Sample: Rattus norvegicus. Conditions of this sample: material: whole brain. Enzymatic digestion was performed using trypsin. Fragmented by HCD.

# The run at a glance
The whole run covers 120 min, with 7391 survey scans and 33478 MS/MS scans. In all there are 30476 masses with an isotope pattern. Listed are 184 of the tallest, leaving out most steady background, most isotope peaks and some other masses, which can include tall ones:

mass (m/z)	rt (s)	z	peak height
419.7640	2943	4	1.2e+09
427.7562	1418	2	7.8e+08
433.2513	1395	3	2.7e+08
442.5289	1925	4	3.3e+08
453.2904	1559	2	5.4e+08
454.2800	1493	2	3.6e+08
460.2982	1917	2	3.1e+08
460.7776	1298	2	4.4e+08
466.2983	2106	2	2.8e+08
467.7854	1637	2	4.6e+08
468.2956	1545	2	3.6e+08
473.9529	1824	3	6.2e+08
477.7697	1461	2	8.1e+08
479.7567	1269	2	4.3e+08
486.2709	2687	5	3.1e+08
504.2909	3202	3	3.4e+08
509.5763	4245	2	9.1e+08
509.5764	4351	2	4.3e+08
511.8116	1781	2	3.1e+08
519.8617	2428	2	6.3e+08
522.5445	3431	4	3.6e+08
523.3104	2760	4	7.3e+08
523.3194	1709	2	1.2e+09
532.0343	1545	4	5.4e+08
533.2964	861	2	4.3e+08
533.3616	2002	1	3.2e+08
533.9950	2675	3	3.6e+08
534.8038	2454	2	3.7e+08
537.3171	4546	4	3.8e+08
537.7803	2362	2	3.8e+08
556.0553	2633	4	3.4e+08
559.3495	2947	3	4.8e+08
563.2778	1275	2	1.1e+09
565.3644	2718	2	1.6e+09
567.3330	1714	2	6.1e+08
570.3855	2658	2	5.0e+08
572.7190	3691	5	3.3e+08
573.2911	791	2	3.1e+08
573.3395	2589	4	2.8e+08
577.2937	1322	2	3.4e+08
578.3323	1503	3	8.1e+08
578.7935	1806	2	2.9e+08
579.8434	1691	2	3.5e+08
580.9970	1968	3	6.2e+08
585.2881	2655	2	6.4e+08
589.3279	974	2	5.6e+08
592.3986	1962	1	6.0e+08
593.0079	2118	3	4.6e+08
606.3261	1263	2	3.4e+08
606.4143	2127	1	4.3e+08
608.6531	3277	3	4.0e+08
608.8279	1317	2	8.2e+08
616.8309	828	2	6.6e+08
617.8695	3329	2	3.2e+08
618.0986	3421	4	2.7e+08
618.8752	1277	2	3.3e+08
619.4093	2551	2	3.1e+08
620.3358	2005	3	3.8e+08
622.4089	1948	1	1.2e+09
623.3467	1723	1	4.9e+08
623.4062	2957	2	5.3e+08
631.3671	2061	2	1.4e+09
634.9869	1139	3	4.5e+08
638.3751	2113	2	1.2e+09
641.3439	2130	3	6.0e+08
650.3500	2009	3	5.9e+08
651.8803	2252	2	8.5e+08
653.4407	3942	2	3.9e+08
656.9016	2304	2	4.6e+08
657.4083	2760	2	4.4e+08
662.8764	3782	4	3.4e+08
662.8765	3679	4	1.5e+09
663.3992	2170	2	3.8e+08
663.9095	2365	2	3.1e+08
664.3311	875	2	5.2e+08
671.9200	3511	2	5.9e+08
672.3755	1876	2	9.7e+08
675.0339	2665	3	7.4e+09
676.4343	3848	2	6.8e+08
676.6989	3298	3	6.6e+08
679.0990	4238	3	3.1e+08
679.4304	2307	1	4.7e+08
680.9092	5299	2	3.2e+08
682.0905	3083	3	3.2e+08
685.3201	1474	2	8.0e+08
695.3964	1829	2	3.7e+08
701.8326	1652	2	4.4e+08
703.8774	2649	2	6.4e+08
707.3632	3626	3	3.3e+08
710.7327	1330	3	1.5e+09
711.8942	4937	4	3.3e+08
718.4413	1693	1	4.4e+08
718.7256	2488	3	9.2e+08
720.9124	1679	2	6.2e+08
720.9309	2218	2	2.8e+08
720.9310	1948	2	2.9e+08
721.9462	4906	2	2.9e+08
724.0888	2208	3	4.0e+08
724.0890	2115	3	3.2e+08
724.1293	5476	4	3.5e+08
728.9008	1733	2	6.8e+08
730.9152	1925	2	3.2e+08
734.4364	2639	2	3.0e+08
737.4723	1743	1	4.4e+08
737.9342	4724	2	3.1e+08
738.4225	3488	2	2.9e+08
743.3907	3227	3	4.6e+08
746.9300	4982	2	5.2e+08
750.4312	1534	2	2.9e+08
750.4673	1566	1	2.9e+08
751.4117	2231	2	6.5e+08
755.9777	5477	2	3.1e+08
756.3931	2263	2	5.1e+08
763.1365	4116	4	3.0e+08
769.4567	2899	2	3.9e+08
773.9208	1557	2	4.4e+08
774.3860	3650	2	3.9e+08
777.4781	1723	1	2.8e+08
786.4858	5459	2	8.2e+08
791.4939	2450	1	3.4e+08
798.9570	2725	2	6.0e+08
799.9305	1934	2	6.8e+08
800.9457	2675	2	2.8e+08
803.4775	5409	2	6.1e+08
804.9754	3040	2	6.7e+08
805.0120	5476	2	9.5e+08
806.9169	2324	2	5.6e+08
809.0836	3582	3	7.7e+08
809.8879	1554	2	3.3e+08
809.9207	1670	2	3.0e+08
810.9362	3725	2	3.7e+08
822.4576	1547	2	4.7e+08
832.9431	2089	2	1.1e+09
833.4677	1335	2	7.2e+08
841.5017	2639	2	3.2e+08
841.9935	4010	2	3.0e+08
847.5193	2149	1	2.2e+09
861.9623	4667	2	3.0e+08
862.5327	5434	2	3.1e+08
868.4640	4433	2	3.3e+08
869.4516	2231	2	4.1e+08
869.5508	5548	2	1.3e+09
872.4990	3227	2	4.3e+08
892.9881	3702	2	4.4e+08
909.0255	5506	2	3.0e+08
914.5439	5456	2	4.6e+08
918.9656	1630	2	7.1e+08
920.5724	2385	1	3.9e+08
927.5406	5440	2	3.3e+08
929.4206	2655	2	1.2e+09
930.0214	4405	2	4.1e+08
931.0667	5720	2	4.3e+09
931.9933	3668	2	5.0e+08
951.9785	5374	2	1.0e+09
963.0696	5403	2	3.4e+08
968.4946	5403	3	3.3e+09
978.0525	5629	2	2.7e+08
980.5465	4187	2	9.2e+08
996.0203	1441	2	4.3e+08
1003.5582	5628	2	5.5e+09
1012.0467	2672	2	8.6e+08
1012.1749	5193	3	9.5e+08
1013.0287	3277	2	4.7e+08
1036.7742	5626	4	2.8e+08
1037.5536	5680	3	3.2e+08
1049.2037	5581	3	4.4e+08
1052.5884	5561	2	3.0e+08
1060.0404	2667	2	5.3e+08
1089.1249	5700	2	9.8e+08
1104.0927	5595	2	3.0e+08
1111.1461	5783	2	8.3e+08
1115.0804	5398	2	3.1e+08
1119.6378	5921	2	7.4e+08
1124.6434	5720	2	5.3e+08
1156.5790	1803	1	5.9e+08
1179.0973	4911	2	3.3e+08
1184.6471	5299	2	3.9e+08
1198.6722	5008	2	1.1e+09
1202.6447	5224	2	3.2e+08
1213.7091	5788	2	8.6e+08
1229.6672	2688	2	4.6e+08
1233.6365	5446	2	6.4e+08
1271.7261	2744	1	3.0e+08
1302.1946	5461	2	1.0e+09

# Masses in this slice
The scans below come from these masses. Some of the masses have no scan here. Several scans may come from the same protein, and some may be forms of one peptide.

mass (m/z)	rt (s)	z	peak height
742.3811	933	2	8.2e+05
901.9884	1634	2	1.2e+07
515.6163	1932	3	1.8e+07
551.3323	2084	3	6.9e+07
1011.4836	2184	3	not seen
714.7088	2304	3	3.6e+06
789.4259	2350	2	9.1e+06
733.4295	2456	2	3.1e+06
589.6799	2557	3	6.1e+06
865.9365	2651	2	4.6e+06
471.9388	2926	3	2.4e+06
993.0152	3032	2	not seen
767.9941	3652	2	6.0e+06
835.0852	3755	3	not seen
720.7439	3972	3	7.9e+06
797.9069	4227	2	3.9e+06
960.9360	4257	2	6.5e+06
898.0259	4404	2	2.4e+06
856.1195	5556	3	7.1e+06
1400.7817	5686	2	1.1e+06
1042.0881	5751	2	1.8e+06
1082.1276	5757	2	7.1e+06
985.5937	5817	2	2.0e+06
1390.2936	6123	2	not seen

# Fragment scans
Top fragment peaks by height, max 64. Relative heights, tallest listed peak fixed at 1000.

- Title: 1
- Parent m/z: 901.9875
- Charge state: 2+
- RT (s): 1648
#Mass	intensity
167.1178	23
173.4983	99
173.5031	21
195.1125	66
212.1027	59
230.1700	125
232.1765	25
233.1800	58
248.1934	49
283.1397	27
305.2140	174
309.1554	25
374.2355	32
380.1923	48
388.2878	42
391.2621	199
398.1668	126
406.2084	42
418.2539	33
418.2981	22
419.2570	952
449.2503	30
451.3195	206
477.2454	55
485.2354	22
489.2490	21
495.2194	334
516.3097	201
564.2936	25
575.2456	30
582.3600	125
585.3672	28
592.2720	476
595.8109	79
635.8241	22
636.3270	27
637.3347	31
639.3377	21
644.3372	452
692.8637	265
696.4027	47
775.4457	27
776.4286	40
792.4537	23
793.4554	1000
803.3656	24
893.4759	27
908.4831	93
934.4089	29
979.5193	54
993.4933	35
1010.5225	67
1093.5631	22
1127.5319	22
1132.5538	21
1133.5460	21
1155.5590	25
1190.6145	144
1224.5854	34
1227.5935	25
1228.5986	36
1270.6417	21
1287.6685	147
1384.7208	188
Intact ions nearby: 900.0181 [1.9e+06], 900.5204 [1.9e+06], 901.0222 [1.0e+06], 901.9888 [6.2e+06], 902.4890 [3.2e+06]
Fragment ions: [(451.3195, "y1"), (582.3600, "y2"), (696.4027, "y3"), (793.4554, "y4"), (908.4831, "y5"), (979.5193, "y6"), (1093.5631, "y7"), (1190.6145, "y8"), (595.8109, "y8 2+"), (1287.6685, "y9"), (644.3372, "y9 2+"), (1384.7208, "y10"), (692.8637, "y10 2+"), (419.2570, "b1"), (516.3097, "b2"), (1010.5225, "b7"), (775.4457, "y4-H2O"), (776.4286, "y4-NH3"), (1270.6417, "y9-NH3"), (635.8241, "y9-NH3 2+"), (993.4933, "b7-NH3"), (391.2621, "a1"), (585.3672, "a3"), (893.4759, "prec-NH3 2+"), (167.1178, "internal PP-CO"), (195.1125, "internal PP"), (212.1027, "internal PN"), (283.1397, "internal PNA"), (309.1554, "internal PPN"), (380.1923, "internal PPNA"), (398.1668, "internal PNAD"), (406.2084, "internal PPPN"), (477.2454, "internal PPPNA"), (495.2194, "internal PPNAD"), (592.2720, "internal PPPNAD"), (305.2140, "tag ion"), (636.3270, "y9-NH3 2+ 13C")]
Rank 1: (tmtpro)-NPPPNADPNMK(tmtpro) 99%
Source protein: Far upstream element-binding protein 1 (Fubp1, Q32PX7)

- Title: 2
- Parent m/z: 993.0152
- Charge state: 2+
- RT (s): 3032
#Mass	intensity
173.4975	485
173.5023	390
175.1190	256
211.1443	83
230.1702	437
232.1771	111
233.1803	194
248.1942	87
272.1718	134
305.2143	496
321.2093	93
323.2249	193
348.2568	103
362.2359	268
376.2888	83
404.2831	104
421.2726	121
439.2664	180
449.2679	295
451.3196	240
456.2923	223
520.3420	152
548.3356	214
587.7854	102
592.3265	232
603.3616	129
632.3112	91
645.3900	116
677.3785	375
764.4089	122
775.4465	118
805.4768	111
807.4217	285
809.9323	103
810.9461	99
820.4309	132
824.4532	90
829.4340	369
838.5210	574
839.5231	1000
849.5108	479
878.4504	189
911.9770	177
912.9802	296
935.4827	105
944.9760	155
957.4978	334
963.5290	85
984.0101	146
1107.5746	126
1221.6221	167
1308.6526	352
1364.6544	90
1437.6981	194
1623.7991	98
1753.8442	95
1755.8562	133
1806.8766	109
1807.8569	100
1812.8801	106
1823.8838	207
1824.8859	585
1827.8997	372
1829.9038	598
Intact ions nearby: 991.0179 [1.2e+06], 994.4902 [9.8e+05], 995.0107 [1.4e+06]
Fragment ions: [(456.2923, "y4"), (603.3616, "y5"), (775.4465, "y7"), (963.5290, "y9"), (1107.5746, "y11"), (1221.6221, "y12"), (1308.6526, "y13"), (1437.6981, "y14"), (1623.7991, "y16"), (362.2359, "b1"), (449.2679, "b2"), (548.3356, "b3"), (677.3785, "b4"), (764.4089, "b5"), (878.4504, "b6"), (935.4827, "b7"), (439.2664, "y4-NH3"), (1364.6544, "b12-H2O"), (421.2726, "a2"), (520.3420, "a3"), (984.0101, "prec-H2O 2+"), (305.2143, "tag ion")]
Rank 1: (tmtpro)-GSVESNGSSTATFPLRA 99%
Source protein: Neural cell adhesion molecule L1-like protein (Chl1, M0RC17)

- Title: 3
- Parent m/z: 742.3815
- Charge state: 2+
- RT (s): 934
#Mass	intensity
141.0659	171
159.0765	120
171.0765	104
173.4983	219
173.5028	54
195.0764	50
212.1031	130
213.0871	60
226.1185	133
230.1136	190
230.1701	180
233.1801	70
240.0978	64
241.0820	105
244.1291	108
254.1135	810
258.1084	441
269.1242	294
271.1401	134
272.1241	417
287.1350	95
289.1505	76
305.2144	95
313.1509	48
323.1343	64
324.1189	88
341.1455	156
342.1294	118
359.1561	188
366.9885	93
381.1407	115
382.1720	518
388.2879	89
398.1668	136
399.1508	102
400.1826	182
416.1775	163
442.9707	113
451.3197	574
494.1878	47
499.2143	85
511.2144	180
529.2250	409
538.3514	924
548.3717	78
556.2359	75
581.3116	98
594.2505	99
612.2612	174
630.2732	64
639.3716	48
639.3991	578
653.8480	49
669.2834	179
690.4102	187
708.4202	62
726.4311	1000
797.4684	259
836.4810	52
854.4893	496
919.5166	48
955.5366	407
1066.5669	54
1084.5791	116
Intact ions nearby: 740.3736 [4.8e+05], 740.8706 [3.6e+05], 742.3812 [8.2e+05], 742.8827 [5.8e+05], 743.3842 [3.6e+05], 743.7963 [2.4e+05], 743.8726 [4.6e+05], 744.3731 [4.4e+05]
Fragment ions: [(451.3197, "y1"), (538.3514, "y2"), (639.3991, "y3"), (726.4311, "y4"), (797.4684, "y5"), (854.4893, "y6"), (955.5366, "y7"), (1084.5791, "y8"), (171.0765, "b2"), (272.1241, "b3"), (400.1826, "b4"), (529.2250, "b5"), (630.2732, "b6"), (708.4202, "y4-H2O"), (836.4810, "y6-H2O"), (1066.5669, "y8-H2O"), (254.1135, "b3-H2O"), (382.1720, "b4-H2O"), (511.2144, "b5-H2O"), (612.2612, "b6-H2O"), (669.2834, "b7-H2O"), (244.1291, "a3"), (141.0659, "internal GT-H2O"), (159.0765, "internal GT"), (212.1031, "internal TQ-H2O"), (230.1136, "internal TQ"), (240.0978, "internal QE-H2O"), (258.1084, "internal QE"), (269.1242, "internal GTQ-H2O"), (287.1350, "internal GTQ"), (341.1455, "internal TQE-H2O"), (359.1561, "internal TQE"), (416.1775, "internal GTQE"), (305.2144, "tag ion")]
Rank 1: (ac)-AGTQETGASTSK(tmtpro) 99%
Source protein: Similar to 2810022L02Rik protein, isoform CRA_b (Spats2l, A6IP42)

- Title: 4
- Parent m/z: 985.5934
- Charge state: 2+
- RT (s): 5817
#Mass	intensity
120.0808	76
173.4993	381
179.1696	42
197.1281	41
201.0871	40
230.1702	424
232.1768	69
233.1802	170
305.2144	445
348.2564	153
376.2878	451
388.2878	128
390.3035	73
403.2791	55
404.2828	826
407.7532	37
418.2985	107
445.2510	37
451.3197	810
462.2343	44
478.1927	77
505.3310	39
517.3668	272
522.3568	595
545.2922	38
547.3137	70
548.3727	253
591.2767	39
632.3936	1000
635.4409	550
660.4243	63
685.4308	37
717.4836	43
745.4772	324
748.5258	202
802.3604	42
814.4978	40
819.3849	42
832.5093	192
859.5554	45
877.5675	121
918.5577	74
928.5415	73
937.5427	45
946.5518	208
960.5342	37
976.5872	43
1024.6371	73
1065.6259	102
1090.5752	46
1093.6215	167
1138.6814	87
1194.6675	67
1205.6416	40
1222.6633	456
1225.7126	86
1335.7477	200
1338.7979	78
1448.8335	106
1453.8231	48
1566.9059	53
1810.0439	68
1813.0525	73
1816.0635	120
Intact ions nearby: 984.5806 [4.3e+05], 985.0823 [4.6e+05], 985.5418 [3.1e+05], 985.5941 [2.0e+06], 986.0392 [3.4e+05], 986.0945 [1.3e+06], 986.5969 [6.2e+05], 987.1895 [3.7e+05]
Fragment ions: [(451.3197, "y1"), (522.3568, "y2"), (635.4409, "y3"), (748.5258, "y4"), (877.5675, "y5"), (1024.6371, "y6"), (1138.6814, "y7"), (1225.7126, "y8"), (1338.7979, "y9"), (1453.8231, "y10"), (1566.9059, "y11"), (404.2828, "b1"), (517.3668, "b2"), (632.3936, "b3"), (745.4772, "b4"), (832.5093, "b5"), (946.5518, "b6"), (1093.6215, "b7"), (1222.6633, "b8"), (1335.7477, "b9"), (1448.8335, "b10"), (505.3310, "y2-NH3"), (859.5554, "y5-H2O"), (814.4978, "b5-H2O"), (928.5415, "b6-H2O"), (1205.6416, "b8-NH3"), (376.2878, "a1"), (717.4836, "a4"), (918.5577, "a6"), (1065.6259, "a7"), (1194.6675, "a8"), (976.5872, "prec-H2O 2+"), (462.2343, "internal LSNF"), (478.1927, "internal SNFE"), (120.0808, "imm. F"), (305.2144, "tag ion")]
Rank 1: (tmtpro)-VLDLSNFEILAK(tmtpro) 99%
Source protein: Dual E2 ubiquitin-conjugating enzyme/E3 ubiquitin-protein ligase BIRC6 (Birc6, A0A0G2JZ53)

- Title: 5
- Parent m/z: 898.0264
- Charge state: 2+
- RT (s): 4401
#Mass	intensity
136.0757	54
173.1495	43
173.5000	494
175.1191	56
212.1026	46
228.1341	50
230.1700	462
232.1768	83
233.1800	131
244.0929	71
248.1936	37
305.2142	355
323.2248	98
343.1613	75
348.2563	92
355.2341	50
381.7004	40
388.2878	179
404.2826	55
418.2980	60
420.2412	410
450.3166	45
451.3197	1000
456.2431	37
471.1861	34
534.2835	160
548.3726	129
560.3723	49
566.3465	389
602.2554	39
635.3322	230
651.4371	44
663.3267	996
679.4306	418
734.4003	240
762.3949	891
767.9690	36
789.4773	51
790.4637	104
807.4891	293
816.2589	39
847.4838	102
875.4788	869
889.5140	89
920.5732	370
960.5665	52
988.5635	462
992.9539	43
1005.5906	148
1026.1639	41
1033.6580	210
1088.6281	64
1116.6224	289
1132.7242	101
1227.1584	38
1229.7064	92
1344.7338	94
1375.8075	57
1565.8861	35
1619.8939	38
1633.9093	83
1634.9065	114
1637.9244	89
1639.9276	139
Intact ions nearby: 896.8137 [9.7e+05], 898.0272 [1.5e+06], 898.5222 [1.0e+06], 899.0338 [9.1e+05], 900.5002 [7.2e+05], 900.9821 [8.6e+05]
Fragment ions: [(451.3197, "y1"), (566.3465, "y2"), (679.4306, "y3"), (807.4891, "y4"), (920.5732, "y5"), (1033.6580, "y6"), (1132.7242, "y7"), (1375.8075, "y9"), (420.2412, "b1"), (534.2835, "b2"), (663.3267, "b3"), (762.3949, "b4"), (875.4788, "b5"), (988.5635, "b6"), (1116.6224, "b7"), (1229.7064, "b8"), (1344.7338, "b9"), (789.4773, "y4-H2O"), (790.4637, "y4-NH3"), (635.3322, "a3"), (734.4003, "a4"), (847.4838, "a5"), (960.5665, "a6"), (1088.6281, "a7"), (889.5140, "prec-NH3 2+"), (244.0929, "internal NE"), (343.1613, "internal NEV"), (355.2341, "internal LLQ"), (456.2431, "internal NEVL"), (305.2142, "tag ion")]
Rank 1: (tmtpro)-DNEVLLQIDK(tmtpro) 99%
Source protein: TBC1 domain family, member 13 (Tbc1d13, A0ABK0LAM5)

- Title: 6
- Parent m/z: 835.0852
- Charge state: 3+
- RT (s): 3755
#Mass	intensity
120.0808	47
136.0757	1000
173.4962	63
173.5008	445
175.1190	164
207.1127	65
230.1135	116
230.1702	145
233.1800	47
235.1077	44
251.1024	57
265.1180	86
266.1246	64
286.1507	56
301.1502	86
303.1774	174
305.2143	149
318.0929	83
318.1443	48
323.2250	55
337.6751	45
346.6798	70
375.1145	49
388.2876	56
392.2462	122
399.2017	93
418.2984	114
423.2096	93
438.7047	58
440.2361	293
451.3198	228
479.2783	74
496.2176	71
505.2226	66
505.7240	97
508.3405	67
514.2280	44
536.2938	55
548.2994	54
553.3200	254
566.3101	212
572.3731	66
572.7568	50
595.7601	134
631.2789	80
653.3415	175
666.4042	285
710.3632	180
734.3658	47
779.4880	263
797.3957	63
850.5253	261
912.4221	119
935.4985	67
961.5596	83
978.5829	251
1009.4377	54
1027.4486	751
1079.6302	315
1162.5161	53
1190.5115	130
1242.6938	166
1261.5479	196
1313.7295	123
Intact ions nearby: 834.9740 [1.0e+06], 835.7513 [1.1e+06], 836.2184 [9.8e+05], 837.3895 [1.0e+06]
Fragment ions: [(175.1190, "y1"), (303.1774, "y2"), (440.2361, "y3"), (553.3200, "y4"), (666.4042, "y5"), (779.4880, "y6"), (850.5253, "y7"), (978.5829, "y8"), (1079.6302, "y9"), (1242.6938, "y10"), (1313.7295, "y11"), (392.2462, "b1"), (479.2783, "b2"), (566.3101, "b3"), (653.3415, "b4"), (710.3632, "b5"), (797.3957, "b6"), (912.4221, "b7"), (1027.4486, "b8"), (1190.5115, "b9"), (1261.5479, "b10"), (286.1507, "y2-NH3"), (423.2096, "y3-NH3"), (536.2938, "y4-NH3"), (961.5596, "y8-NH3"), (548.2994, "b3-H2O"), (1009.4377, "b8-H2O"), (1162.5161, "a9"), (207.1127, "internal YA-CO"), (230.1135, "internal TQ"), (235.1077, "internal YA"), (265.1180, "internal YT"), (266.1246, "internal HQ"), (301.1502, "internal TQA"), (318.0929, "internal SDD"), (375.1145, "internal GSDD"), (136.0757, "imm. Y"), (305.2143, "tag ion")]
Rank 1: (tmtpro)-SSSSGSDDYAYTQALLLHQR 99%
Source protein: TGF-beta activated kinase 1 (MAP3K7) binding protein 3 (Tab3, A0A8I6ABN5)

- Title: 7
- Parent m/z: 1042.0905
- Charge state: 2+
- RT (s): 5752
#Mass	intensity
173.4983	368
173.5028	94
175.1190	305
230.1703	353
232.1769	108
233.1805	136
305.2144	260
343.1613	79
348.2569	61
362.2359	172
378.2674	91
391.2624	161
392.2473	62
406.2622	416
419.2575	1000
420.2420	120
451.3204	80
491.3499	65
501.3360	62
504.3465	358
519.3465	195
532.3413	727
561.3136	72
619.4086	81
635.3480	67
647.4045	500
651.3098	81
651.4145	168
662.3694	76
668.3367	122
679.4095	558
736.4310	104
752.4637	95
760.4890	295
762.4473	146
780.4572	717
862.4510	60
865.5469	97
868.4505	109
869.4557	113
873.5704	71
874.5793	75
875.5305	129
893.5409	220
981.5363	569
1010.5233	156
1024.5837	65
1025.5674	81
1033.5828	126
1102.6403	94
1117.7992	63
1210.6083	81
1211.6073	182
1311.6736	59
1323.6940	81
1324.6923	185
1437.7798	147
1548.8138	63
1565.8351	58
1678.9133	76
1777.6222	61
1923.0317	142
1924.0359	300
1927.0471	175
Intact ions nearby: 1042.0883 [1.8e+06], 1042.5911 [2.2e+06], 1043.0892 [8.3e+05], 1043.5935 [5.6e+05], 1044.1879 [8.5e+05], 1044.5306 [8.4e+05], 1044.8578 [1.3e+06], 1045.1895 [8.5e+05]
Fragment ions: [(175.1190, "y1"), (668.3367, "y6"), (868.4505, "y8"), (981.5363, "y9"), (1210.6083, "y11"), (1323.6940, "y12"), (406.2622, "b1"), (519.3465, "b2"), (647.4045, "b3"), (760.4890, "b4"), (873.5704, "b5"), (1102.6403, "b7"), (651.3098, "y6-NH3"), (501.3360, "b2-H2O"), (378.2674, "a1"), (491.3499, "a2"), (619.4086, "a3"), (1033.5828, "prec-NH3 2+"), (343.1613, "internal LND"), (305.2144, "tag ion"), (869.4557, "y8 13C"), (874.5793, "b5 13C")]
Rank 1: (tmtpro)-TLQLLNDLSIGYSSVR 99%
Source protein: Exportin 7 (Xpo7, F1LQM9)

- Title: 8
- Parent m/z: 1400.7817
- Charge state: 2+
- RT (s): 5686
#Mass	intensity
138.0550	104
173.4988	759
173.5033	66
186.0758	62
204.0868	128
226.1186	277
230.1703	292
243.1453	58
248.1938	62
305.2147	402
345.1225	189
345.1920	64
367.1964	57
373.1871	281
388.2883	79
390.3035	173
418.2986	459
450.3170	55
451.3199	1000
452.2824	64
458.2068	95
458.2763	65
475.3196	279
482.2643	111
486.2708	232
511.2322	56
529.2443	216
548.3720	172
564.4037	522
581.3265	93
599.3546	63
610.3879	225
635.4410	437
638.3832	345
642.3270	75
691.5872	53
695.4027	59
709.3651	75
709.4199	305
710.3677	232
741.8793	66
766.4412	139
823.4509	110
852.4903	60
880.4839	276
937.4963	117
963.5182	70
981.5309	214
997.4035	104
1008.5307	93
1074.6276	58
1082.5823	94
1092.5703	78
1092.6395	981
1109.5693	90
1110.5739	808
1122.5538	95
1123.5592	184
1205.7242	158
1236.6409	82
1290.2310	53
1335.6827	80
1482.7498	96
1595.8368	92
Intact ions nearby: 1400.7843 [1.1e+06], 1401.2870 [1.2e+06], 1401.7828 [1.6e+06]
Fragment ions: [(451.3199, "y1"), (564.4037, "y2"), (635.4410, "y3"), (1092.6395, "y7"), (1205.7242, "y8"), (418.2986, "b1"), (475.3196, "b2"), (638.3832, "b3"), (709.4199, "b4"), (766.4412, "b5"), (880.4839, "b6"), (981.5309, "b7"), (1110.5739, "b8"), (1335.6827, "b10"), (1482.7498, "b11"), (1595.8368, "b12"), (1074.6276, "y7-H2O"), (963.5182, "b7-H2O"), (1092.5703, "b8-H2O"), (390.3035, "a1"), (610.3879, "a3"), (852.4903, "a6"), (1082.5823, "a8"), (226.1186, "internal PQ"), (345.1225, "internal PSC(cam)"), (373.1871, "internal PQF"), (458.2068, "internal IPSC(cam)"), (486.2708, "internal PQFI"), (529.2443, "internal PSC(cam)IA"), (599.3546, "internal PQFII"), (642.3270, "internal PSC(cam)IAI"), (305.2147, "tag ion")]
Rank 1: (tmtpro)-LGYAGNTEPQFIIPSC(cam)IAIK(tmtpro) 99%
Source protein: Actin-related protein 3 (Actr3, Q4V7C7)

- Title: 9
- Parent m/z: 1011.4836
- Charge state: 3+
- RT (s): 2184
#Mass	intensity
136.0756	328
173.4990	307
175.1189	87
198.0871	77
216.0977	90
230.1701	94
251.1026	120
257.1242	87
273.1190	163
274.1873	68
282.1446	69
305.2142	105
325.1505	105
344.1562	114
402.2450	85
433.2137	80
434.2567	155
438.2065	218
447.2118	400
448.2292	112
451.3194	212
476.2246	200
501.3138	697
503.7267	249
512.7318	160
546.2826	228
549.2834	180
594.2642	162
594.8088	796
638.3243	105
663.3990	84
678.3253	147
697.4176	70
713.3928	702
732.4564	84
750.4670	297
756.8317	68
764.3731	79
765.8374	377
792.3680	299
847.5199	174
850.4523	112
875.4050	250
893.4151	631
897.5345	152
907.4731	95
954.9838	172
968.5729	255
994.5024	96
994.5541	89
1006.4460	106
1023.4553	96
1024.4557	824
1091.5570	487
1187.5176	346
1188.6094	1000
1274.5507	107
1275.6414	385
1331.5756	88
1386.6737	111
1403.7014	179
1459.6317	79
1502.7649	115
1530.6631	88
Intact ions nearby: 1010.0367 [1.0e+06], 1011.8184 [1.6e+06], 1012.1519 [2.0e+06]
Fragment ions: [(175.1189, "y1"), (274.1873, "y2"), (402.2450, "y3"), (501.3138, "y4"), (713.3928, "y6"), (850.4523, "y7"), (907.4731, "y8"), (994.5024, "y9"), (1091.5570, "y10"), (546.2826, "y10 2+"), (1188.6094, "y11"), (594.8088, "y11 2+"), (1275.6414, "y12"), (638.3243, "y12 2+"), (1403.7014, "y13"), (1502.7649, "y14"), (434.2567, "b1"), (549.2834, "b2"), (678.3253, "b3"), (792.3680, "b4"), (893.4151, "b5"), (1024.4557, "b6"), (1187.5176, "b7"), (1274.5507, "b8"), (1331.5756, "b9"), (1459.6317, "b10"), (1530.6631, "b11"), (1386.6737, "y13-NH3"), (875.4050, "b5-H2O"), (1006.4460, "b6-H2O"), (764.3731, "a4"), (198.0871, "internal NT-H2O"), (216.0977, "internal NT"), (251.1026, "internal YS"), (257.1242, "internal GQA"), (273.1190, "internal SGQ"), (282.1446, "internal SPP"), (344.1562, "internal SGQA"), (476.2246, "internal PPSGH"), (136.0756, "imm. Y"), (305.2142, "tag ion")]
Rank 1: (tmtpro)-EDENTMYSGQAVQSPPSGHPDVQVR 99%
Source protein: E3 ubiquitin-protein ligase (Nedd4a, A6KEM8)

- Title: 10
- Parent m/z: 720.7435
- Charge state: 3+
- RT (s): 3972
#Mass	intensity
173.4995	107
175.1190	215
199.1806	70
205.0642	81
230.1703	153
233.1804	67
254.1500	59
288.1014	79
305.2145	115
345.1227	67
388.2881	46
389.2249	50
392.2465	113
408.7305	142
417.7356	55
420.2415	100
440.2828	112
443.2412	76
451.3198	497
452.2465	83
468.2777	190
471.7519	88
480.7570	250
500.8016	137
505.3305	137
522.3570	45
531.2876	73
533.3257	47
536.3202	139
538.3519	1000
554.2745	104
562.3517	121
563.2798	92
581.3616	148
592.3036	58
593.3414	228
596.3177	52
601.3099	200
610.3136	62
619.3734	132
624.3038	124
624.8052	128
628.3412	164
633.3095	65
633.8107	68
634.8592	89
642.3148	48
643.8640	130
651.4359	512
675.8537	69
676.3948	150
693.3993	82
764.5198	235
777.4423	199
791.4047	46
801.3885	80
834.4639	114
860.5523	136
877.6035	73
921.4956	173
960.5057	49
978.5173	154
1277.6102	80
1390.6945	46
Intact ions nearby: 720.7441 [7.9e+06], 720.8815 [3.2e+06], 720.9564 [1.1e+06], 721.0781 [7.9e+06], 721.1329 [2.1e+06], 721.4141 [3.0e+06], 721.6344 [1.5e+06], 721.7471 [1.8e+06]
Fragment ions: none made
Rank 1: not identified

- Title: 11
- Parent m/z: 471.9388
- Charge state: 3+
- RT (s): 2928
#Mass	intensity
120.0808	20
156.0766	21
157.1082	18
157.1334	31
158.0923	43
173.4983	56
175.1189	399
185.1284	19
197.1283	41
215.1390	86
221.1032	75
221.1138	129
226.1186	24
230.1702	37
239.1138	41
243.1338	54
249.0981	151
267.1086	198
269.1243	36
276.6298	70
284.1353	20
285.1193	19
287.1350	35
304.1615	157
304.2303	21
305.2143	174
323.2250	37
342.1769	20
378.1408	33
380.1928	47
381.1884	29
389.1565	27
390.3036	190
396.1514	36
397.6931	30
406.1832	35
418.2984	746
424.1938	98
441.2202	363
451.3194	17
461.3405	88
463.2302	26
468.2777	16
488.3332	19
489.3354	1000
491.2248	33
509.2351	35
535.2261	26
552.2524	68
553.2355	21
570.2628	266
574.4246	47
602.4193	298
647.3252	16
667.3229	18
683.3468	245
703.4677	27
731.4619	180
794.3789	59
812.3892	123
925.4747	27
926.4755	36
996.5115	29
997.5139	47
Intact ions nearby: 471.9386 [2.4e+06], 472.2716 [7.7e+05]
Fragment ions: [(175.1189, "y1"), (304.1615, "y2"), (441.2202, "y3"), (221.1138, "y3 2+"), (570.2628, "y4"), (683.3468, "y5"), (342.1769, "y5 2+"), (812.3892, "y6"), (925.4747, "y7"), (996.5115, "y8"), (418.2984, "b1"), (489.3354, "b2"), (602.4193, "b3"), (731.4619, "b4"), (157.1082, "y1-H2O"), (158.0923, "y1-NH3"), (287.1350, "y2-NH3"), (424.1938, "y3-NH3"), (552.2524, "y4-H2O"), (553.2355, "y4-NH3"), (276.6298, "y4-H2O 2+"), (794.3789, "y6-H2O"), (397.6931, "y6-H2O 2+"), (390.3036, "a1"), (461.3405, "a2"), (574.4246, "a3"), (703.4677, "a4"), (157.1334, "internal AL-CO"), (185.1284, "internal AL"), (215.1390, "internal LE-CO"), (239.1138, "internal EH-CO"), (243.1338, "internal LE"), (249.0981, "internal EH-H2O"), (267.1086, "internal EH"), (378.1408, "internal EHE-H2O"), (380.1928, "internal LEH"), (396.1514, "internal EHE"), (509.2351, "internal ELEH"), (305.2143, "tag ion")]
Rank 1: (tmtpro)-LALELEHER 99%
Source protein: Golgin A3 (Golga3, D3ZLD5)

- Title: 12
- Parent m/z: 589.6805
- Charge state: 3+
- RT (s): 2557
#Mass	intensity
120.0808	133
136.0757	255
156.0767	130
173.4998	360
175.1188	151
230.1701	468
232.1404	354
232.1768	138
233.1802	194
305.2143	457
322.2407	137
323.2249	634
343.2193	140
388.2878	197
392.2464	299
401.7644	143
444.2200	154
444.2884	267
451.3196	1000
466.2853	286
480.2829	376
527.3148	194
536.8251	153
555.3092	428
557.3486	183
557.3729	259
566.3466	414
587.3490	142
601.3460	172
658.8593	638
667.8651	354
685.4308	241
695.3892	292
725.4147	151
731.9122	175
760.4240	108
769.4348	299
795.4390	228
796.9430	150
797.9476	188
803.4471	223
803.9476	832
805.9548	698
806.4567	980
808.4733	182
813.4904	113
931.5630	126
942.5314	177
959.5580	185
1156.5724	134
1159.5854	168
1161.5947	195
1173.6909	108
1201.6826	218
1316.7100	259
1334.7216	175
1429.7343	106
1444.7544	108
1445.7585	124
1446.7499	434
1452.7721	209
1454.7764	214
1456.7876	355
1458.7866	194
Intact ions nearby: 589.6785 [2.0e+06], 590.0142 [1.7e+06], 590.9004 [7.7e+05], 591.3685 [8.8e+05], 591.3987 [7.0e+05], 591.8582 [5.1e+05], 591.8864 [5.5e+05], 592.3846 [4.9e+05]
Fragment ions: [(451.3196, "y1"), (566.3466, "y2"), (695.3892, "y3"), (808.4733, "y4"), (959.5580, "b5"), (480.2829, "b5 2+"), (536.8251, "b6 2+"), (1201.6826, "b7"), (601.3460, "b7 2+"), (1316.7100, "b8"), (658.8593, "b8 2+"), (557.3729, "b2-NH3"), (685.4308, "b3-NH3"), (343.2193, "b3-NH3 2+"), (813.4904, "b4-NH3"), (942.5314, "b5-NH3"), (931.5630, "a5"), (1173.6909, "a7"), (305.2143, "tag ion")]
Rank 1: (tmtpro)-RLQQELEDK(tmtpro) 98%
Source protein: Unconventional myosin-XVIIIa (Myo18a, D3ZFD0)

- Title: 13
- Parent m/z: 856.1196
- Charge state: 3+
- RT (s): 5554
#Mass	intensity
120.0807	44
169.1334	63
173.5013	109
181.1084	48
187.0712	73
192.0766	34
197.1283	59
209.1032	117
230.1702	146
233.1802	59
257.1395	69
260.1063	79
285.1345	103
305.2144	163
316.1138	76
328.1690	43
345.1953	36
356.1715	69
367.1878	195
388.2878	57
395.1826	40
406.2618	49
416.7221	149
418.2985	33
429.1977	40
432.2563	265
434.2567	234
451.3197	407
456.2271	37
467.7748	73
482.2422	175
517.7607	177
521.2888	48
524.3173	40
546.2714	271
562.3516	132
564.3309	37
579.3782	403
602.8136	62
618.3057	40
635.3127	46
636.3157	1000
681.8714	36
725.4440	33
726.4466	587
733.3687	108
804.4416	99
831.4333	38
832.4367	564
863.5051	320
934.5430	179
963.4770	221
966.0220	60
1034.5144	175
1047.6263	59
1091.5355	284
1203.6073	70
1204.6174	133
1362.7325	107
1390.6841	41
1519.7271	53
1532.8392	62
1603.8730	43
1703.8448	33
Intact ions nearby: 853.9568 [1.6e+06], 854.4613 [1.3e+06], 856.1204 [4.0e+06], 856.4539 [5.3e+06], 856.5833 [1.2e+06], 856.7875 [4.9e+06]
Fragment ions: [(451.3197, "y1"), (579.3782, "y2"), (726.4466, "y3"), (863.5051, "y4"), (432.2563, "y4 2+"), (934.5430, "y5"), (467.7748, "y5 2+"), (1047.6263, "y6"), (524.3173, "y6 2+"), (1362.7325, "y9"), (681.8714, "y9 2+"), (1532.8392, "y11"), (1603.8730, "y12"), (966.0220, "y15 2+"), (434.2567, "b1"), (521.2888, "b2"), (636.3157, "b3"), (733.3687, "b4"), (832.4367, "b5"), (963.4770, "b6"), (1034.5144, "b7"), (1091.5355, "b8"), (1204.6174, "b9"), (1390.6841, "b11"), (1519.7271, "b12"), (1703.8448, "b14"), (562.3516, "y2-NH3"), (618.3057, "b3-H2O"), (406.2618, "a1"), (804.4416, "a5"), (169.1334, "internal PV-CO"), (181.1084, "internal AH-CO"), (187.0712, "internal GE"), (197.1283, "internal PV"), (209.1032, "internal AH"), (257.1395, "internal HF-CO"), (260.1063, "internal MAG"), (285.1345, "internal HF"), (316.1138, "internal GEE"), (328.1690, "internal PVM"), (356.1715, "internal AHF"), (429.1977, "internal IGEE"), (456.2271, "internal PVMAG"), (120.0807, "imm. F"), (305.2144, "tag ion")]
Rank 1: (tmtpro)-ESDPVMAGIGEEIAHFQK(tmtpro) 99%
Source protein: Nucleoporin 214 (Nup214, D4ACK1)

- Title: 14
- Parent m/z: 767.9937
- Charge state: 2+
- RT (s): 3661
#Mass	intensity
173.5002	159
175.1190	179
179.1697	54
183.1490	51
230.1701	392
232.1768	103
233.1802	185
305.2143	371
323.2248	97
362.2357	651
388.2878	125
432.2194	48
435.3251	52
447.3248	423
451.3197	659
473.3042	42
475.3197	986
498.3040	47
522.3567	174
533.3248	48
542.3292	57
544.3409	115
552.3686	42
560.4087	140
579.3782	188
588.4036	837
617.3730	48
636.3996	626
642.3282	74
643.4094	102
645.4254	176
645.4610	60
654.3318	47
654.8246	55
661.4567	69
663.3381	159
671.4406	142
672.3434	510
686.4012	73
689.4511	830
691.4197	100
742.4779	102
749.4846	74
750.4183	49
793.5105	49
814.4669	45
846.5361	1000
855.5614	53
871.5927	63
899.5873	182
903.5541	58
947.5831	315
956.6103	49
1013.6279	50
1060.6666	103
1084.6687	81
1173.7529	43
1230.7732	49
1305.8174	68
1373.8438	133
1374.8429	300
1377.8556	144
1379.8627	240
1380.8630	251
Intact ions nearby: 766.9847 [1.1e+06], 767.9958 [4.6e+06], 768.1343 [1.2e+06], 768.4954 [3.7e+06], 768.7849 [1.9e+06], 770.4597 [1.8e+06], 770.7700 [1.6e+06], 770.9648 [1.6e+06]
Fragment ions: [(451.3197, "y1"), (522.3567, "y2"), (579.3782, "y3"), (636.3996, "y4"), (749.4846, "y5"), (846.5361, "y6"), (947.5831, "y7"), (1060.6666, "y8"), (1173.7529, "y9"), (362.2357, "b1"), (475.3197, "b2"), (588.4036, "b3"), (689.4511, "b4"), (899.5873, "b6"), (956.6103, "b7"), (1013.6279, "b8"), (1084.6687, "b9"), (671.4406, "b4-H2O"), (447.3248, "a2"), (560.4087, "a3"), (661.4567, "a4"), (871.5927, "a6"), (305.2143, "tag ion")]
Rank 1: (tmtpro)-GIITPIGGAK(tmtpro) 99%
Source protein: Kinesin-like protein KIF21B (Kif21b, F1M5N7)

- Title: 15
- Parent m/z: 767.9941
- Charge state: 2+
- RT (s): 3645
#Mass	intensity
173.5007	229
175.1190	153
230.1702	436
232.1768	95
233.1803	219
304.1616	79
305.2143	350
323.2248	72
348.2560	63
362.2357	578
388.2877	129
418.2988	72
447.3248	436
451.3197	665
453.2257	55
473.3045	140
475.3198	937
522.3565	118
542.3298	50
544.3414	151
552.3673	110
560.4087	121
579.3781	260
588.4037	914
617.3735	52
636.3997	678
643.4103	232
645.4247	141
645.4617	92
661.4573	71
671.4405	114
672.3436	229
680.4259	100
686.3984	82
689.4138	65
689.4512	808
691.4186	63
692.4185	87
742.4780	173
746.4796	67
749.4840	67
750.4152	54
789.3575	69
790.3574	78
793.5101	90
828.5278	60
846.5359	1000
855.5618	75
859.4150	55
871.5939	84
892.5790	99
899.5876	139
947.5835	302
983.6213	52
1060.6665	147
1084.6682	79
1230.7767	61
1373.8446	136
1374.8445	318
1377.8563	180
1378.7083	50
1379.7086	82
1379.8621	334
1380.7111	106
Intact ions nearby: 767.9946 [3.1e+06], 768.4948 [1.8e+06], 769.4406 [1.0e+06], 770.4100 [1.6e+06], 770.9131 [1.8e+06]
The same precursor as scan 14 and at about the same time. Recurring here: that scan's y1, y2, y3, y4, y5, y6, y7 and y8.
Fragment ions: [(451.3197, "y1"), (522.3565, "y2"), (579.3781, "y3"), (636.3997, "y4"), (749.4840, "y5"), (846.5359, "y6"), (947.5835, "y7"), (1060.6665, "y8"), (362.2357, "b1"), (475.3198, "b2"), (588.4037, "b3"), (689.4512, "b4"), (899.5876, "b6"), (1084.6682, "b9"), (671.4405, "b4-H2O"), (447.3248, "a2"), (560.4087, "a3"), (661.4573, "a4"), (871.5939, "a6"), (305.2143, "tag ion")]
Rank 1: (tmtpro)-GIITPIGGAK(tmtpro) 99%
Source protein: Kinesin-like protein KIF21B (Kif21b, F1M5N7)

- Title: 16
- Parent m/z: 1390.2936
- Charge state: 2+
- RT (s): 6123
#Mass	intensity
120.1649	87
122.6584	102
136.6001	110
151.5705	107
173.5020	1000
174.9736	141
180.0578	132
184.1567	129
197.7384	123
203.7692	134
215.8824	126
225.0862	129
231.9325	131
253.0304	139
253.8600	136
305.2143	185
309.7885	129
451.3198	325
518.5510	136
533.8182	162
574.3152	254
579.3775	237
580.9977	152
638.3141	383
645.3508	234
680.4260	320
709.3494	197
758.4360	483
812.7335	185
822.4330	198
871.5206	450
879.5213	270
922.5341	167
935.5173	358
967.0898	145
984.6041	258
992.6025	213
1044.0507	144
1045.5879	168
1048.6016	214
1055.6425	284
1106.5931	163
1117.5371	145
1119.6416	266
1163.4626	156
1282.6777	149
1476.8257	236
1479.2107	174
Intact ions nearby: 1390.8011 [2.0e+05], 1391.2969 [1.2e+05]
Fragment ions: [(451.3198, "y1"), (579.3775, "y2"), (680.4260, "y3"), (879.5213, "y5"), (992.6025, "y6"), (1476.8257, "y11"), (638.3141, "b3"), (709.3494, "b4"), (822.4330, "b5"), (935.5173, "b6"), (1048.6016, "b7"), (1119.6416, "b8"), (574.3152, "b3-CH4SO"), (645.3508, "b4-CH4SO"), (758.4360, "b5-CH4SO"), (871.5206, "b6-CH4SO"), (984.6041, "b7-CH4SO"), (1055.6425, "b8-CH4SO"), (305.2143, "tag ion")]
Rank 1: (tmtpro)-M(ox)ADAIILAIAGGQELLAQTQK(tmtpro) 99%
Source protein: Protein transport protein Sec31A (Sec31a, Q9Z2Q1)

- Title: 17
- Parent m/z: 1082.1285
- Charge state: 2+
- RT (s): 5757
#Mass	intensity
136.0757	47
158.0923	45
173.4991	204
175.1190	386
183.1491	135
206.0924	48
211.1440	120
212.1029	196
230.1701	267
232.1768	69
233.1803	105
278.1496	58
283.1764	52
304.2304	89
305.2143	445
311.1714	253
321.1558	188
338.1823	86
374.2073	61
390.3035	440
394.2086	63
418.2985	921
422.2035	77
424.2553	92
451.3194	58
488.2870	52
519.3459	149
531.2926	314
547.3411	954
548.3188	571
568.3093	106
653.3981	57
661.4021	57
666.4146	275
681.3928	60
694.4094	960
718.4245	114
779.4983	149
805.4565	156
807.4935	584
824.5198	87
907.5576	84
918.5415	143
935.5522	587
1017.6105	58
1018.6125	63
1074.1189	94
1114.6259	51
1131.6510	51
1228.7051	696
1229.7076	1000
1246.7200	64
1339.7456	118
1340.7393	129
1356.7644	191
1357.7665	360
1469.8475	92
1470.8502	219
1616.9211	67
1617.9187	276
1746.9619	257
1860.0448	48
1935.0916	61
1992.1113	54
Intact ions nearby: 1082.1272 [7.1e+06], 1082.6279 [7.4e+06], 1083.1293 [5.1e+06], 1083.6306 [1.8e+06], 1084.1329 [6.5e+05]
Fragment ions: [(175.1190, "y1"), (338.1823, "y2"), (548.3188, "y4"), (661.4021, "y5"), (718.4245, "y6"), (805.4565, "y7"), (918.5415, "y8"), (1017.6105, "y9"), (1131.6510, "y10"), (1228.7051, "y11"), (1356.7644, "y12"), (1469.8475, "y13"), (1616.9211, "y14"), (418.2985, "b1"), (547.3411, "b2"), (694.4094, "b3"), (807.4935, "b4"), (935.5522, "b5"), (158.0923, "y1-NH3"), (321.1558, "y2-NH3"), (531.2926, "y4-NH3"), (1114.6259, "y10-NH3"), (1339.7456, "y12-NH3"), (390.3035, "a1"), (519.3459, "a2"), (666.4146, "a3"), (779.4983, "a4"), (907.5576, "a5"), (183.1491, "internal IP-CO"), (211.1440, "internal IP"), (212.1029, "internal PN"), (311.1714, "internal PNV"), (374.2073, "internal PIY"), (424.2553, "internal PNVI"), (568.3093, "internal PNVISG"), (136.0757, "imm. Y"), (305.2143, "tag ion"), (1018.6125, "y9 13C"), (1229.7076, "y11 13C"), (1340.7393, "y12-NH3 13C")]
Rank 1: (tmtpro)-LEFIQPNVISGIPIYR 99%
Source protein: 2-oxoisovalerate dehydrogenase subunit alpha, mitochondrial (Bckdha, P11960)

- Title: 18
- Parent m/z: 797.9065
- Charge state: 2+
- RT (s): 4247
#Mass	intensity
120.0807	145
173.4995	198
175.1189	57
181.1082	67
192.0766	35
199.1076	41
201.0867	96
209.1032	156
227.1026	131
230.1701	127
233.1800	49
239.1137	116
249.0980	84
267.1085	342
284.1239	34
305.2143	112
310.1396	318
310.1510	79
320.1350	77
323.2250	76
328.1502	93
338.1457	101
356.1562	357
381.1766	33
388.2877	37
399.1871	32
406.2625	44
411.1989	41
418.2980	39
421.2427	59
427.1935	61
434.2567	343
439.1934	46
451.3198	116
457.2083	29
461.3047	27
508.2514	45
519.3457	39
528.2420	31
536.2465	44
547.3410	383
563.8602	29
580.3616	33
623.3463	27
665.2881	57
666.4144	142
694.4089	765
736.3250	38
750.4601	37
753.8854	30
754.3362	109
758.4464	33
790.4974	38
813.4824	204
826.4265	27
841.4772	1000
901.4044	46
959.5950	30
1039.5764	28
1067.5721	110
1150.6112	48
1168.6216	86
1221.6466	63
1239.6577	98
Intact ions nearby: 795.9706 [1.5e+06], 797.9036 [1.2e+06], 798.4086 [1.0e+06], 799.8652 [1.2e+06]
Fragment ions: [(356.1562, "y3"), (427.1935, "y4"), (528.2420, "y5"), (754.3362, "y7"), (901.4044, "y8"), (434.2567, "b1"), (547.3410, "b2"), (694.4089, "b3"), (841.4772, "b4"), (1067.5721, "b6"), (1168.6216, "b7"), (1239.6577, "b8"), (201.0867, "y2-H2O"), (338.1457, "y3-H2O"), (736.3250, "y7-H2O"), (1150.6112, "b7-H2O"), (1221.6466, "b8-H2O"), (406.2625, "a1"), (519.3457, "a2"), (666.4144, "a3"), (813.4824, "a4"), (1039.5764, "a6"), (181.1082, "internal AH-CO"), (199.1076, "internal PE-CO"), (209.1032, "internal AH"), (227.1026, "internal PE"), (239.1137, "internal HE-CO"), (249.0980, "internal HE-H2O"), (267.1085, "internal HE"), (310.1396, "internal PET-H2O"), (310.1510, "internal TAH"), (328.1502, "internal PET"), (399.1871, "internal PETA"), (439.1934, "internal ETAH"), (536.2465, "internal PETAH"), (665.2881, "internal PETAHE"), (120.0807, "imm. F"), (305.2143, "tag ion")]
Rank 1: (tmtpro)-ELFFPETAHEA 99%
Source protein: Phosphomannomutase (Pmm1, A6HT35)

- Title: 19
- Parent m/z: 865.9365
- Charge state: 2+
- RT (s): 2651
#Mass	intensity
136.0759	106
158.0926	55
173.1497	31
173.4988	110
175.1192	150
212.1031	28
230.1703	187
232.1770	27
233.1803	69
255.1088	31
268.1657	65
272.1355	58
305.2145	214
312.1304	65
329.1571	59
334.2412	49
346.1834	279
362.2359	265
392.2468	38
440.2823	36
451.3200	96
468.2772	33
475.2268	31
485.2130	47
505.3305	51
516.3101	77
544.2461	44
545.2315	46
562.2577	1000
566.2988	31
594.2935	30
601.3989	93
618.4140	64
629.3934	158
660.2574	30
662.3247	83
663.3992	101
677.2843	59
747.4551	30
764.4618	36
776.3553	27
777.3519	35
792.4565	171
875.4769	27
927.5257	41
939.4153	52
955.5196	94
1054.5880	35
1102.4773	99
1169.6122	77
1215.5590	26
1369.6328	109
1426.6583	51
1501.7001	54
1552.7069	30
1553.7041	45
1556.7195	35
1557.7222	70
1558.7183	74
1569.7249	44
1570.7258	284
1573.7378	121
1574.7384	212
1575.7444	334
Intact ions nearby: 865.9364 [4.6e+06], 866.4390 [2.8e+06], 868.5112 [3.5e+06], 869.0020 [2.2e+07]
Fragment ions: [(175.1192, "y1"), (346.1834, "y3"), (475.2268, "y4"), (562.2577, "y5"), (677.2843, "y6"), (776.3553, "y7"), (939.4153, "y8"), (1102.4773, "y9"), (1215.5590, "y10"), (1369.6328, "y12"), (362.2359, "b1"), (516.3101, "b3"), (629.3934, "b4"), (792.4565, "b5"), (955.5196, "b6"), (1054.5880, "b7"), (1169.6122, "b8"), (158.0926, "y1-NH3"), (272.1355, "y2-NH3"), (329.1571, "y3-NH3"), (544.2461, "y5-H2O"), (545.2315, "y5-NH3"), (660.2574, "y6-NH3"), (334.2412, "a1"), (601.3989, "a4"), (764.4618, "a5"), (927.5257, "a6"), (268.1657, "internal PGL"), (594.2935, "internal PGLYY"), (136.0759, "imm. Y"), (305.2145, "tag ion")]
Rank 1: (tmtpro)-GPGLYYVDSEGNR 99%
Source protein: Proteasome subunit beta type-5 (Psmb5, P28075)

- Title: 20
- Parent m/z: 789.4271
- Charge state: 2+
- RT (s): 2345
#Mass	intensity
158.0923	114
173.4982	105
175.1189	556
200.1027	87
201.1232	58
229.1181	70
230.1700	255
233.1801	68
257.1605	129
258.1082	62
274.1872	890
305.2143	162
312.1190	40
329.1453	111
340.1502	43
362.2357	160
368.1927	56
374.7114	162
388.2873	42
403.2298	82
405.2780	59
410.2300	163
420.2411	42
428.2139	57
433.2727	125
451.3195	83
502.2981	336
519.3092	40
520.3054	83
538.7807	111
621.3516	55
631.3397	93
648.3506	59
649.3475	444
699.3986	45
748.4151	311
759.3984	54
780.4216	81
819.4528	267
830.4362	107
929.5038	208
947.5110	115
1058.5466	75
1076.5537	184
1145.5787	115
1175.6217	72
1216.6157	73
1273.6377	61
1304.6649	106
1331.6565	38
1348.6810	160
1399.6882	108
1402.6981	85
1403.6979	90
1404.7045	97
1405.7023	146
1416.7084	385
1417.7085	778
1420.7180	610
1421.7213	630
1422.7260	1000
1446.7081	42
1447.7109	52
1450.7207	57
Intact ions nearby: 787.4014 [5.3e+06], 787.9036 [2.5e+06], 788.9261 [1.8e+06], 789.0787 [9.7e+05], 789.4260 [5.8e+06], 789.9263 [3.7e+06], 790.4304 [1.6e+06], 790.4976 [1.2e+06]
Fragment ions: [(175.1189, "y1"), (274.1872, "y2"), (502.2981, "y4"), (631.3397, "y5"), (759.3984, "y7"), (830.4362, "y8"), (748.4151, "b4"), (819.4528, "b5"), (947.5110, "b7"), (1076.5537, "b8"), (538.7807, "b8 2+"), (1304.6649, "b10"), (158.0923, "y1-NH3"), (257.1605, "y2-NH3"), (929.5038, "b7-H2O"), (1058.5466, "b8-H2O"), (780.4216, "prec-H2O 2+"), (200.1027, "internal AGA"), (258.1082, "internal EAG"), (329.1453, "internal EAGA"), (305.2143, "tag ion")]
Rank 1: (tmtpro)-ASREAGAEEVVR 85% or (tmtpro)-ASREAGAEVEVR 5%
These differ by one swap of neighbours.
Source protein: Jade family PHD finger 2 (Jade2, A0ABK0LGP6)

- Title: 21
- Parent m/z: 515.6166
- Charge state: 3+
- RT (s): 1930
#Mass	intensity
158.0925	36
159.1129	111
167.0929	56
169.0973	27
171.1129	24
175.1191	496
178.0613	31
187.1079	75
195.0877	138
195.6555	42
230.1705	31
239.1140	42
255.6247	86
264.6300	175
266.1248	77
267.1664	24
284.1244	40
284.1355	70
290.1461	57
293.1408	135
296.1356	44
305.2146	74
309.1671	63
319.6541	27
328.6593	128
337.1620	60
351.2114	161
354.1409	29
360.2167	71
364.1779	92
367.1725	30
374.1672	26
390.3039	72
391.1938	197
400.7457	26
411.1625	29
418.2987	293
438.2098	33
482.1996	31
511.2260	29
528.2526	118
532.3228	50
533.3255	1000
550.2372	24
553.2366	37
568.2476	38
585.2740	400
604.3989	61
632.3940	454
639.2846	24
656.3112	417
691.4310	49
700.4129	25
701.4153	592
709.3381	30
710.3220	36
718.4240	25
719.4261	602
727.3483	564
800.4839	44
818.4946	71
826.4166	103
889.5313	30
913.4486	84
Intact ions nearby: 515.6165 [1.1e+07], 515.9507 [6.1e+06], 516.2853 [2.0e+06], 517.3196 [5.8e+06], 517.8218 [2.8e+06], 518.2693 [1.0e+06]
Fragment ions: [(175.1191, "y1"), (290.1461, "y2"), (391.1938, "y3"), (528.2526, "y4"), (264.6300, "y4 2+"), (585.2740, "y5"), (293.1408, "y5 2+"), (656.3112, "y6"), (328.6593, "y6 2+"), (727.3483, "y7"), (364.1779, "y7 2+"), (826.4166, "y8"), (913.4486, "y9"), (418.2987, "b1"), (533.3255, "b2"), (632.3940, "b3"), (719.4261, "b4"), (818.4946, "b5"), (889.5313, "b6"), (158.0925, "y1-NH3"), (374.1672, "y3-NH3"), (511.2260, "y4-NH3"), (255.6247, "y4-H2O 2+"), (568.2476, "y5-NH3"), (284.1355, "y5-H2O 2+"), (639.2846, "y6-NH3"), (319.6541, "y6-H2O 2+"), (709.3381, "y7-H2O"), (710.3220, "y7-NH3"), (701.4153, "b4-H2O"), (800.4839, "b5-H2O"), (390.3039, "a1"), (604.3989, "a3"), (691.4310, "a4"), (159.1129, "internal VS-CO"), (167.0929, "internal GH-CO"), (169.0973, "internal VS-H2O"), (171.1129, "internal VA"), (187.1079, "internal VS"), (195.0877, "internal GH"), (239.1140, "internal HT"), (266.1248, "internal AGH"), (296.1356, "internal GHT"), (337.1620, "internal AAGH"), (354.1409, "internal HTD"), (367.1725, "internal AGHT"), (411.1625, "internal GHTD"), (305.2146, "tag ion")]
Rank 1: (tmtpro)-IDVSVAAGHTDR 99%
Source protein: GRIP1-associated protein 1 (Gripap1, Q9JHZ4)

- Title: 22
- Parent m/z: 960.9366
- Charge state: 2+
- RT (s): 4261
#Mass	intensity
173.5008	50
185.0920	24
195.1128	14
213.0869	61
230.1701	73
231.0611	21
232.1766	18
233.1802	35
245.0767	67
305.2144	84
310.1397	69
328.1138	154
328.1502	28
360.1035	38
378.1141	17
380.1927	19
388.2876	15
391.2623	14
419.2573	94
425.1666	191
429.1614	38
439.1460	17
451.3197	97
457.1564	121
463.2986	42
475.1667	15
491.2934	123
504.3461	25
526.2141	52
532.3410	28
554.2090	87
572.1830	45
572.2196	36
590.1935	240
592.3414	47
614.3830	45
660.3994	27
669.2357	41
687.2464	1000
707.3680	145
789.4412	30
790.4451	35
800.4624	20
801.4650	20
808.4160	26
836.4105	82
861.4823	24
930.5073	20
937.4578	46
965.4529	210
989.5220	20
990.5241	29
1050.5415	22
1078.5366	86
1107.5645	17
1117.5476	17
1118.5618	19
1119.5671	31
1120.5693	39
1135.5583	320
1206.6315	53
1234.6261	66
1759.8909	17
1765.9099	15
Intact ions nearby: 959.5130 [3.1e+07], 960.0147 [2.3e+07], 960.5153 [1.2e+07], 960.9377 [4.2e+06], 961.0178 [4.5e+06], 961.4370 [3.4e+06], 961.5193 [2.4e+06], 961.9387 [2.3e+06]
Fragment ions: [(378.1141, "y3"), (590.1935, "y5"), (687.2464, "y6"), (491.2934, "b1"), (592.3414, "b2"), (707.3680, "b3"), (836.4105, "b4"), (965.4529, "b5"), (1078.5366, "b6"), (1135.5583, "b7"), (1234.6261, "b8"), (245.0767, "y2-H2O"), (360.1035, "y3-H2O"), (572.1830, "y5-H2O"), (669.2357, "y6-H2O"), (1117.5476, "b7-H2O"), (463.2986, "a1"), (808.4160, "a4"), (937.4578, "a5"), (1050.5415, "a6"), (1107.5645, "a7"), (1206.6315, "a8"), (185.0920, "internal PD-CO"), (195.1128, "internal PP"), (213.0869, "internal PD"), (231.0611, "internal DD"), (310.1397, "internal PPD"), (328.1138, "internal PDD"), (425.1666, "internal PPDD"), (457.1564, "internal PDDE"), (475.1667, "internal TDEE"), (554.2090, "internal PPDDE"), (305.2144, "tag ion")]
Rank 1: (tmtpro)-WTDEELGVPPDDED 99%
Source protein: NADH dehydrogenase [ubiquinone] 1 beta subcomplex subunit 2, mitochondrial (Ndufb2, A6IEV7)
Likely co-fragmented peptide: (tmtpro)-NLQEAEEWYK(tmtpro) (2+), giving y1 451.3197, b2 532.3410, y2 614.3830, b3 660.3994, b4 789.4412, y3 800.4624, b6 989.5220, b7 1118.5618

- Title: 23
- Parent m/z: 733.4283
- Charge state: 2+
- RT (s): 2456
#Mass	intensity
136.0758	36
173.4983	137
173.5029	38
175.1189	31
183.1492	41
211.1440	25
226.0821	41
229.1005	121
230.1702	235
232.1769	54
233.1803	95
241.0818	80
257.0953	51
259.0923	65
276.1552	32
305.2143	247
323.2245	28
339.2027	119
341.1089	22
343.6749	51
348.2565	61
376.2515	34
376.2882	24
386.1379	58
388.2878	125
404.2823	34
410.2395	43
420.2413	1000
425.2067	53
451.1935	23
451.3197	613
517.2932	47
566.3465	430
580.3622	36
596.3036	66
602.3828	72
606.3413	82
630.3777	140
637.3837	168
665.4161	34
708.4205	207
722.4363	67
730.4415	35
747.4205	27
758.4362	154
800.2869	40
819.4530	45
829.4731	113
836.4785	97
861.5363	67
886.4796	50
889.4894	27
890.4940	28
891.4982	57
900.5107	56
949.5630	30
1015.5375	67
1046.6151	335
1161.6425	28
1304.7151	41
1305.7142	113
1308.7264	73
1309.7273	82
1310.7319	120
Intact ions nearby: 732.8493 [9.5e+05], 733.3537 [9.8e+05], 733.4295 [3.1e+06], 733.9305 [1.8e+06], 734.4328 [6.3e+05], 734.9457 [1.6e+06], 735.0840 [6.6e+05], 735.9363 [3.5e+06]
Fragment ions: [(451.3197, "y1"), (566.3465, "y2"), (637.3837, "y3"), (708.4205, "y4"), (836.4785, "y5"), (949.5630, "y6"), (1046.6151, "y7"), (420.2413, "b1"), (517.2932, "b2"), (630.3777, "b3"), (758.4362, "b4"), (829.4731, "b5"), (900.5107, "b6"), (1015.5375, "b7"), (819.4530, "y5-NH3"), (602.3828, "a3"), (730.4415, "a4"), (183.1492, "internal PL-CO"), (211.1440, "internal PL"), (339.2027, "internal PLQ"), (410.2395, "internal PLQA"), (596.3036, "internal PLQAAD"), (305.2143, "tag ion")]
Rank 1: (tmtpro)-DPLQAADK(tmtpro) 99%
Source protein: Adhesion G protein-coupled receptor L2 (Adgrl2, O88923)

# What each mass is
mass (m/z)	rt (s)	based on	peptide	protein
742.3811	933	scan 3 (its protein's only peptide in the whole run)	(ac)-AGTQETGASTSK(tmtpro)	Spats2l (rests on one peptide)
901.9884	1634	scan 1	(tmtpro)-NPPPNADPNMK(tmtpro)	Fubp1
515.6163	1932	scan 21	(tmtpro)-IDVSVAAGHTDR	Gripap1
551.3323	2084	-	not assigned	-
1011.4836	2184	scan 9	(tmtpro)-EDENTMYSGQAVQSPPSGHPDVQVR	Nedd4a
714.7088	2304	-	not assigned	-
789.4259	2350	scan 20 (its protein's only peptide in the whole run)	(tmtpro)-ASREAGAEEVVR	Jade2 (rests on one peptide)
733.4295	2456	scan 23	(tmtpro)-DPLQAADK(tmtpro)	Adgrl2
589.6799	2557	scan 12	(tmtpro)-RLQQELEDK(tmtpro)	Myo18a
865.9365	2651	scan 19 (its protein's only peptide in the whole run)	(tmtpro)-GPGLYYVDSEGNR	Psmb5 (rests on one peptide)
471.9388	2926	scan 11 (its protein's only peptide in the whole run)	(tmtpro)-LALELEHER	Golga3 (rests on one peptide)
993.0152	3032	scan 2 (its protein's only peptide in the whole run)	(tmtpro)-GSVESNGSSTATFPLRA	Chl1 (rests on one peptide)
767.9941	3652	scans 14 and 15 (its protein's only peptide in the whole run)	(tmtpro)-GIITPIGGAK(tmtpro)	Kif21b (rests on one peptide)
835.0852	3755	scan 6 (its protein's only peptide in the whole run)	(tmtpro)-SSSSGSDDYAYTQALLLHQR	Tab3 (rests on one peptide)
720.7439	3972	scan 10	not assigned	-
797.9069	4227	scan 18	(tmtpro)-ELFFPETAHEA	Pmm1
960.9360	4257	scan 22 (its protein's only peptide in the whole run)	(tmtpro)-WTDEELGVPPDDED	Ndufb2 (rests on one peptide)
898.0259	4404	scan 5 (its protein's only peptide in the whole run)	(tmtpro)-DNEVLLQIDK(tmtpro)	Tbc1d13 (rests on one peptide)
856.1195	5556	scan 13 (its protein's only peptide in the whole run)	(tmtpro)-ESDPVMAGIGEEIAHFQK(tmtpro)	Nup214 (rests on one peptide)
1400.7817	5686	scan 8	(tmtpro)-LGYAGNTEPQFIIPSC(cam)IAIK(tmtpro)	Actr3
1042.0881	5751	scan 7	(tmtpro)-TLQLLNDLSIGYSSVR	Xpo7
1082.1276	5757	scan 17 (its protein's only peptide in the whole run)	(tmtpro)-LEFIQPNVISGIPIYR	Bckdha (rests on one peptide)
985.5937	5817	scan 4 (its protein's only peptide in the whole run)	(tmtpro)-VLDLSNFEILAK(tmtpro)	Birc6 (rests on one peptide)
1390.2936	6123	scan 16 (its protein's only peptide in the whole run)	(tmtpro)-M(ox)ADAIILAIAGGQELLAQTQK(tmtpro)	Sec31a (rests on one peptide)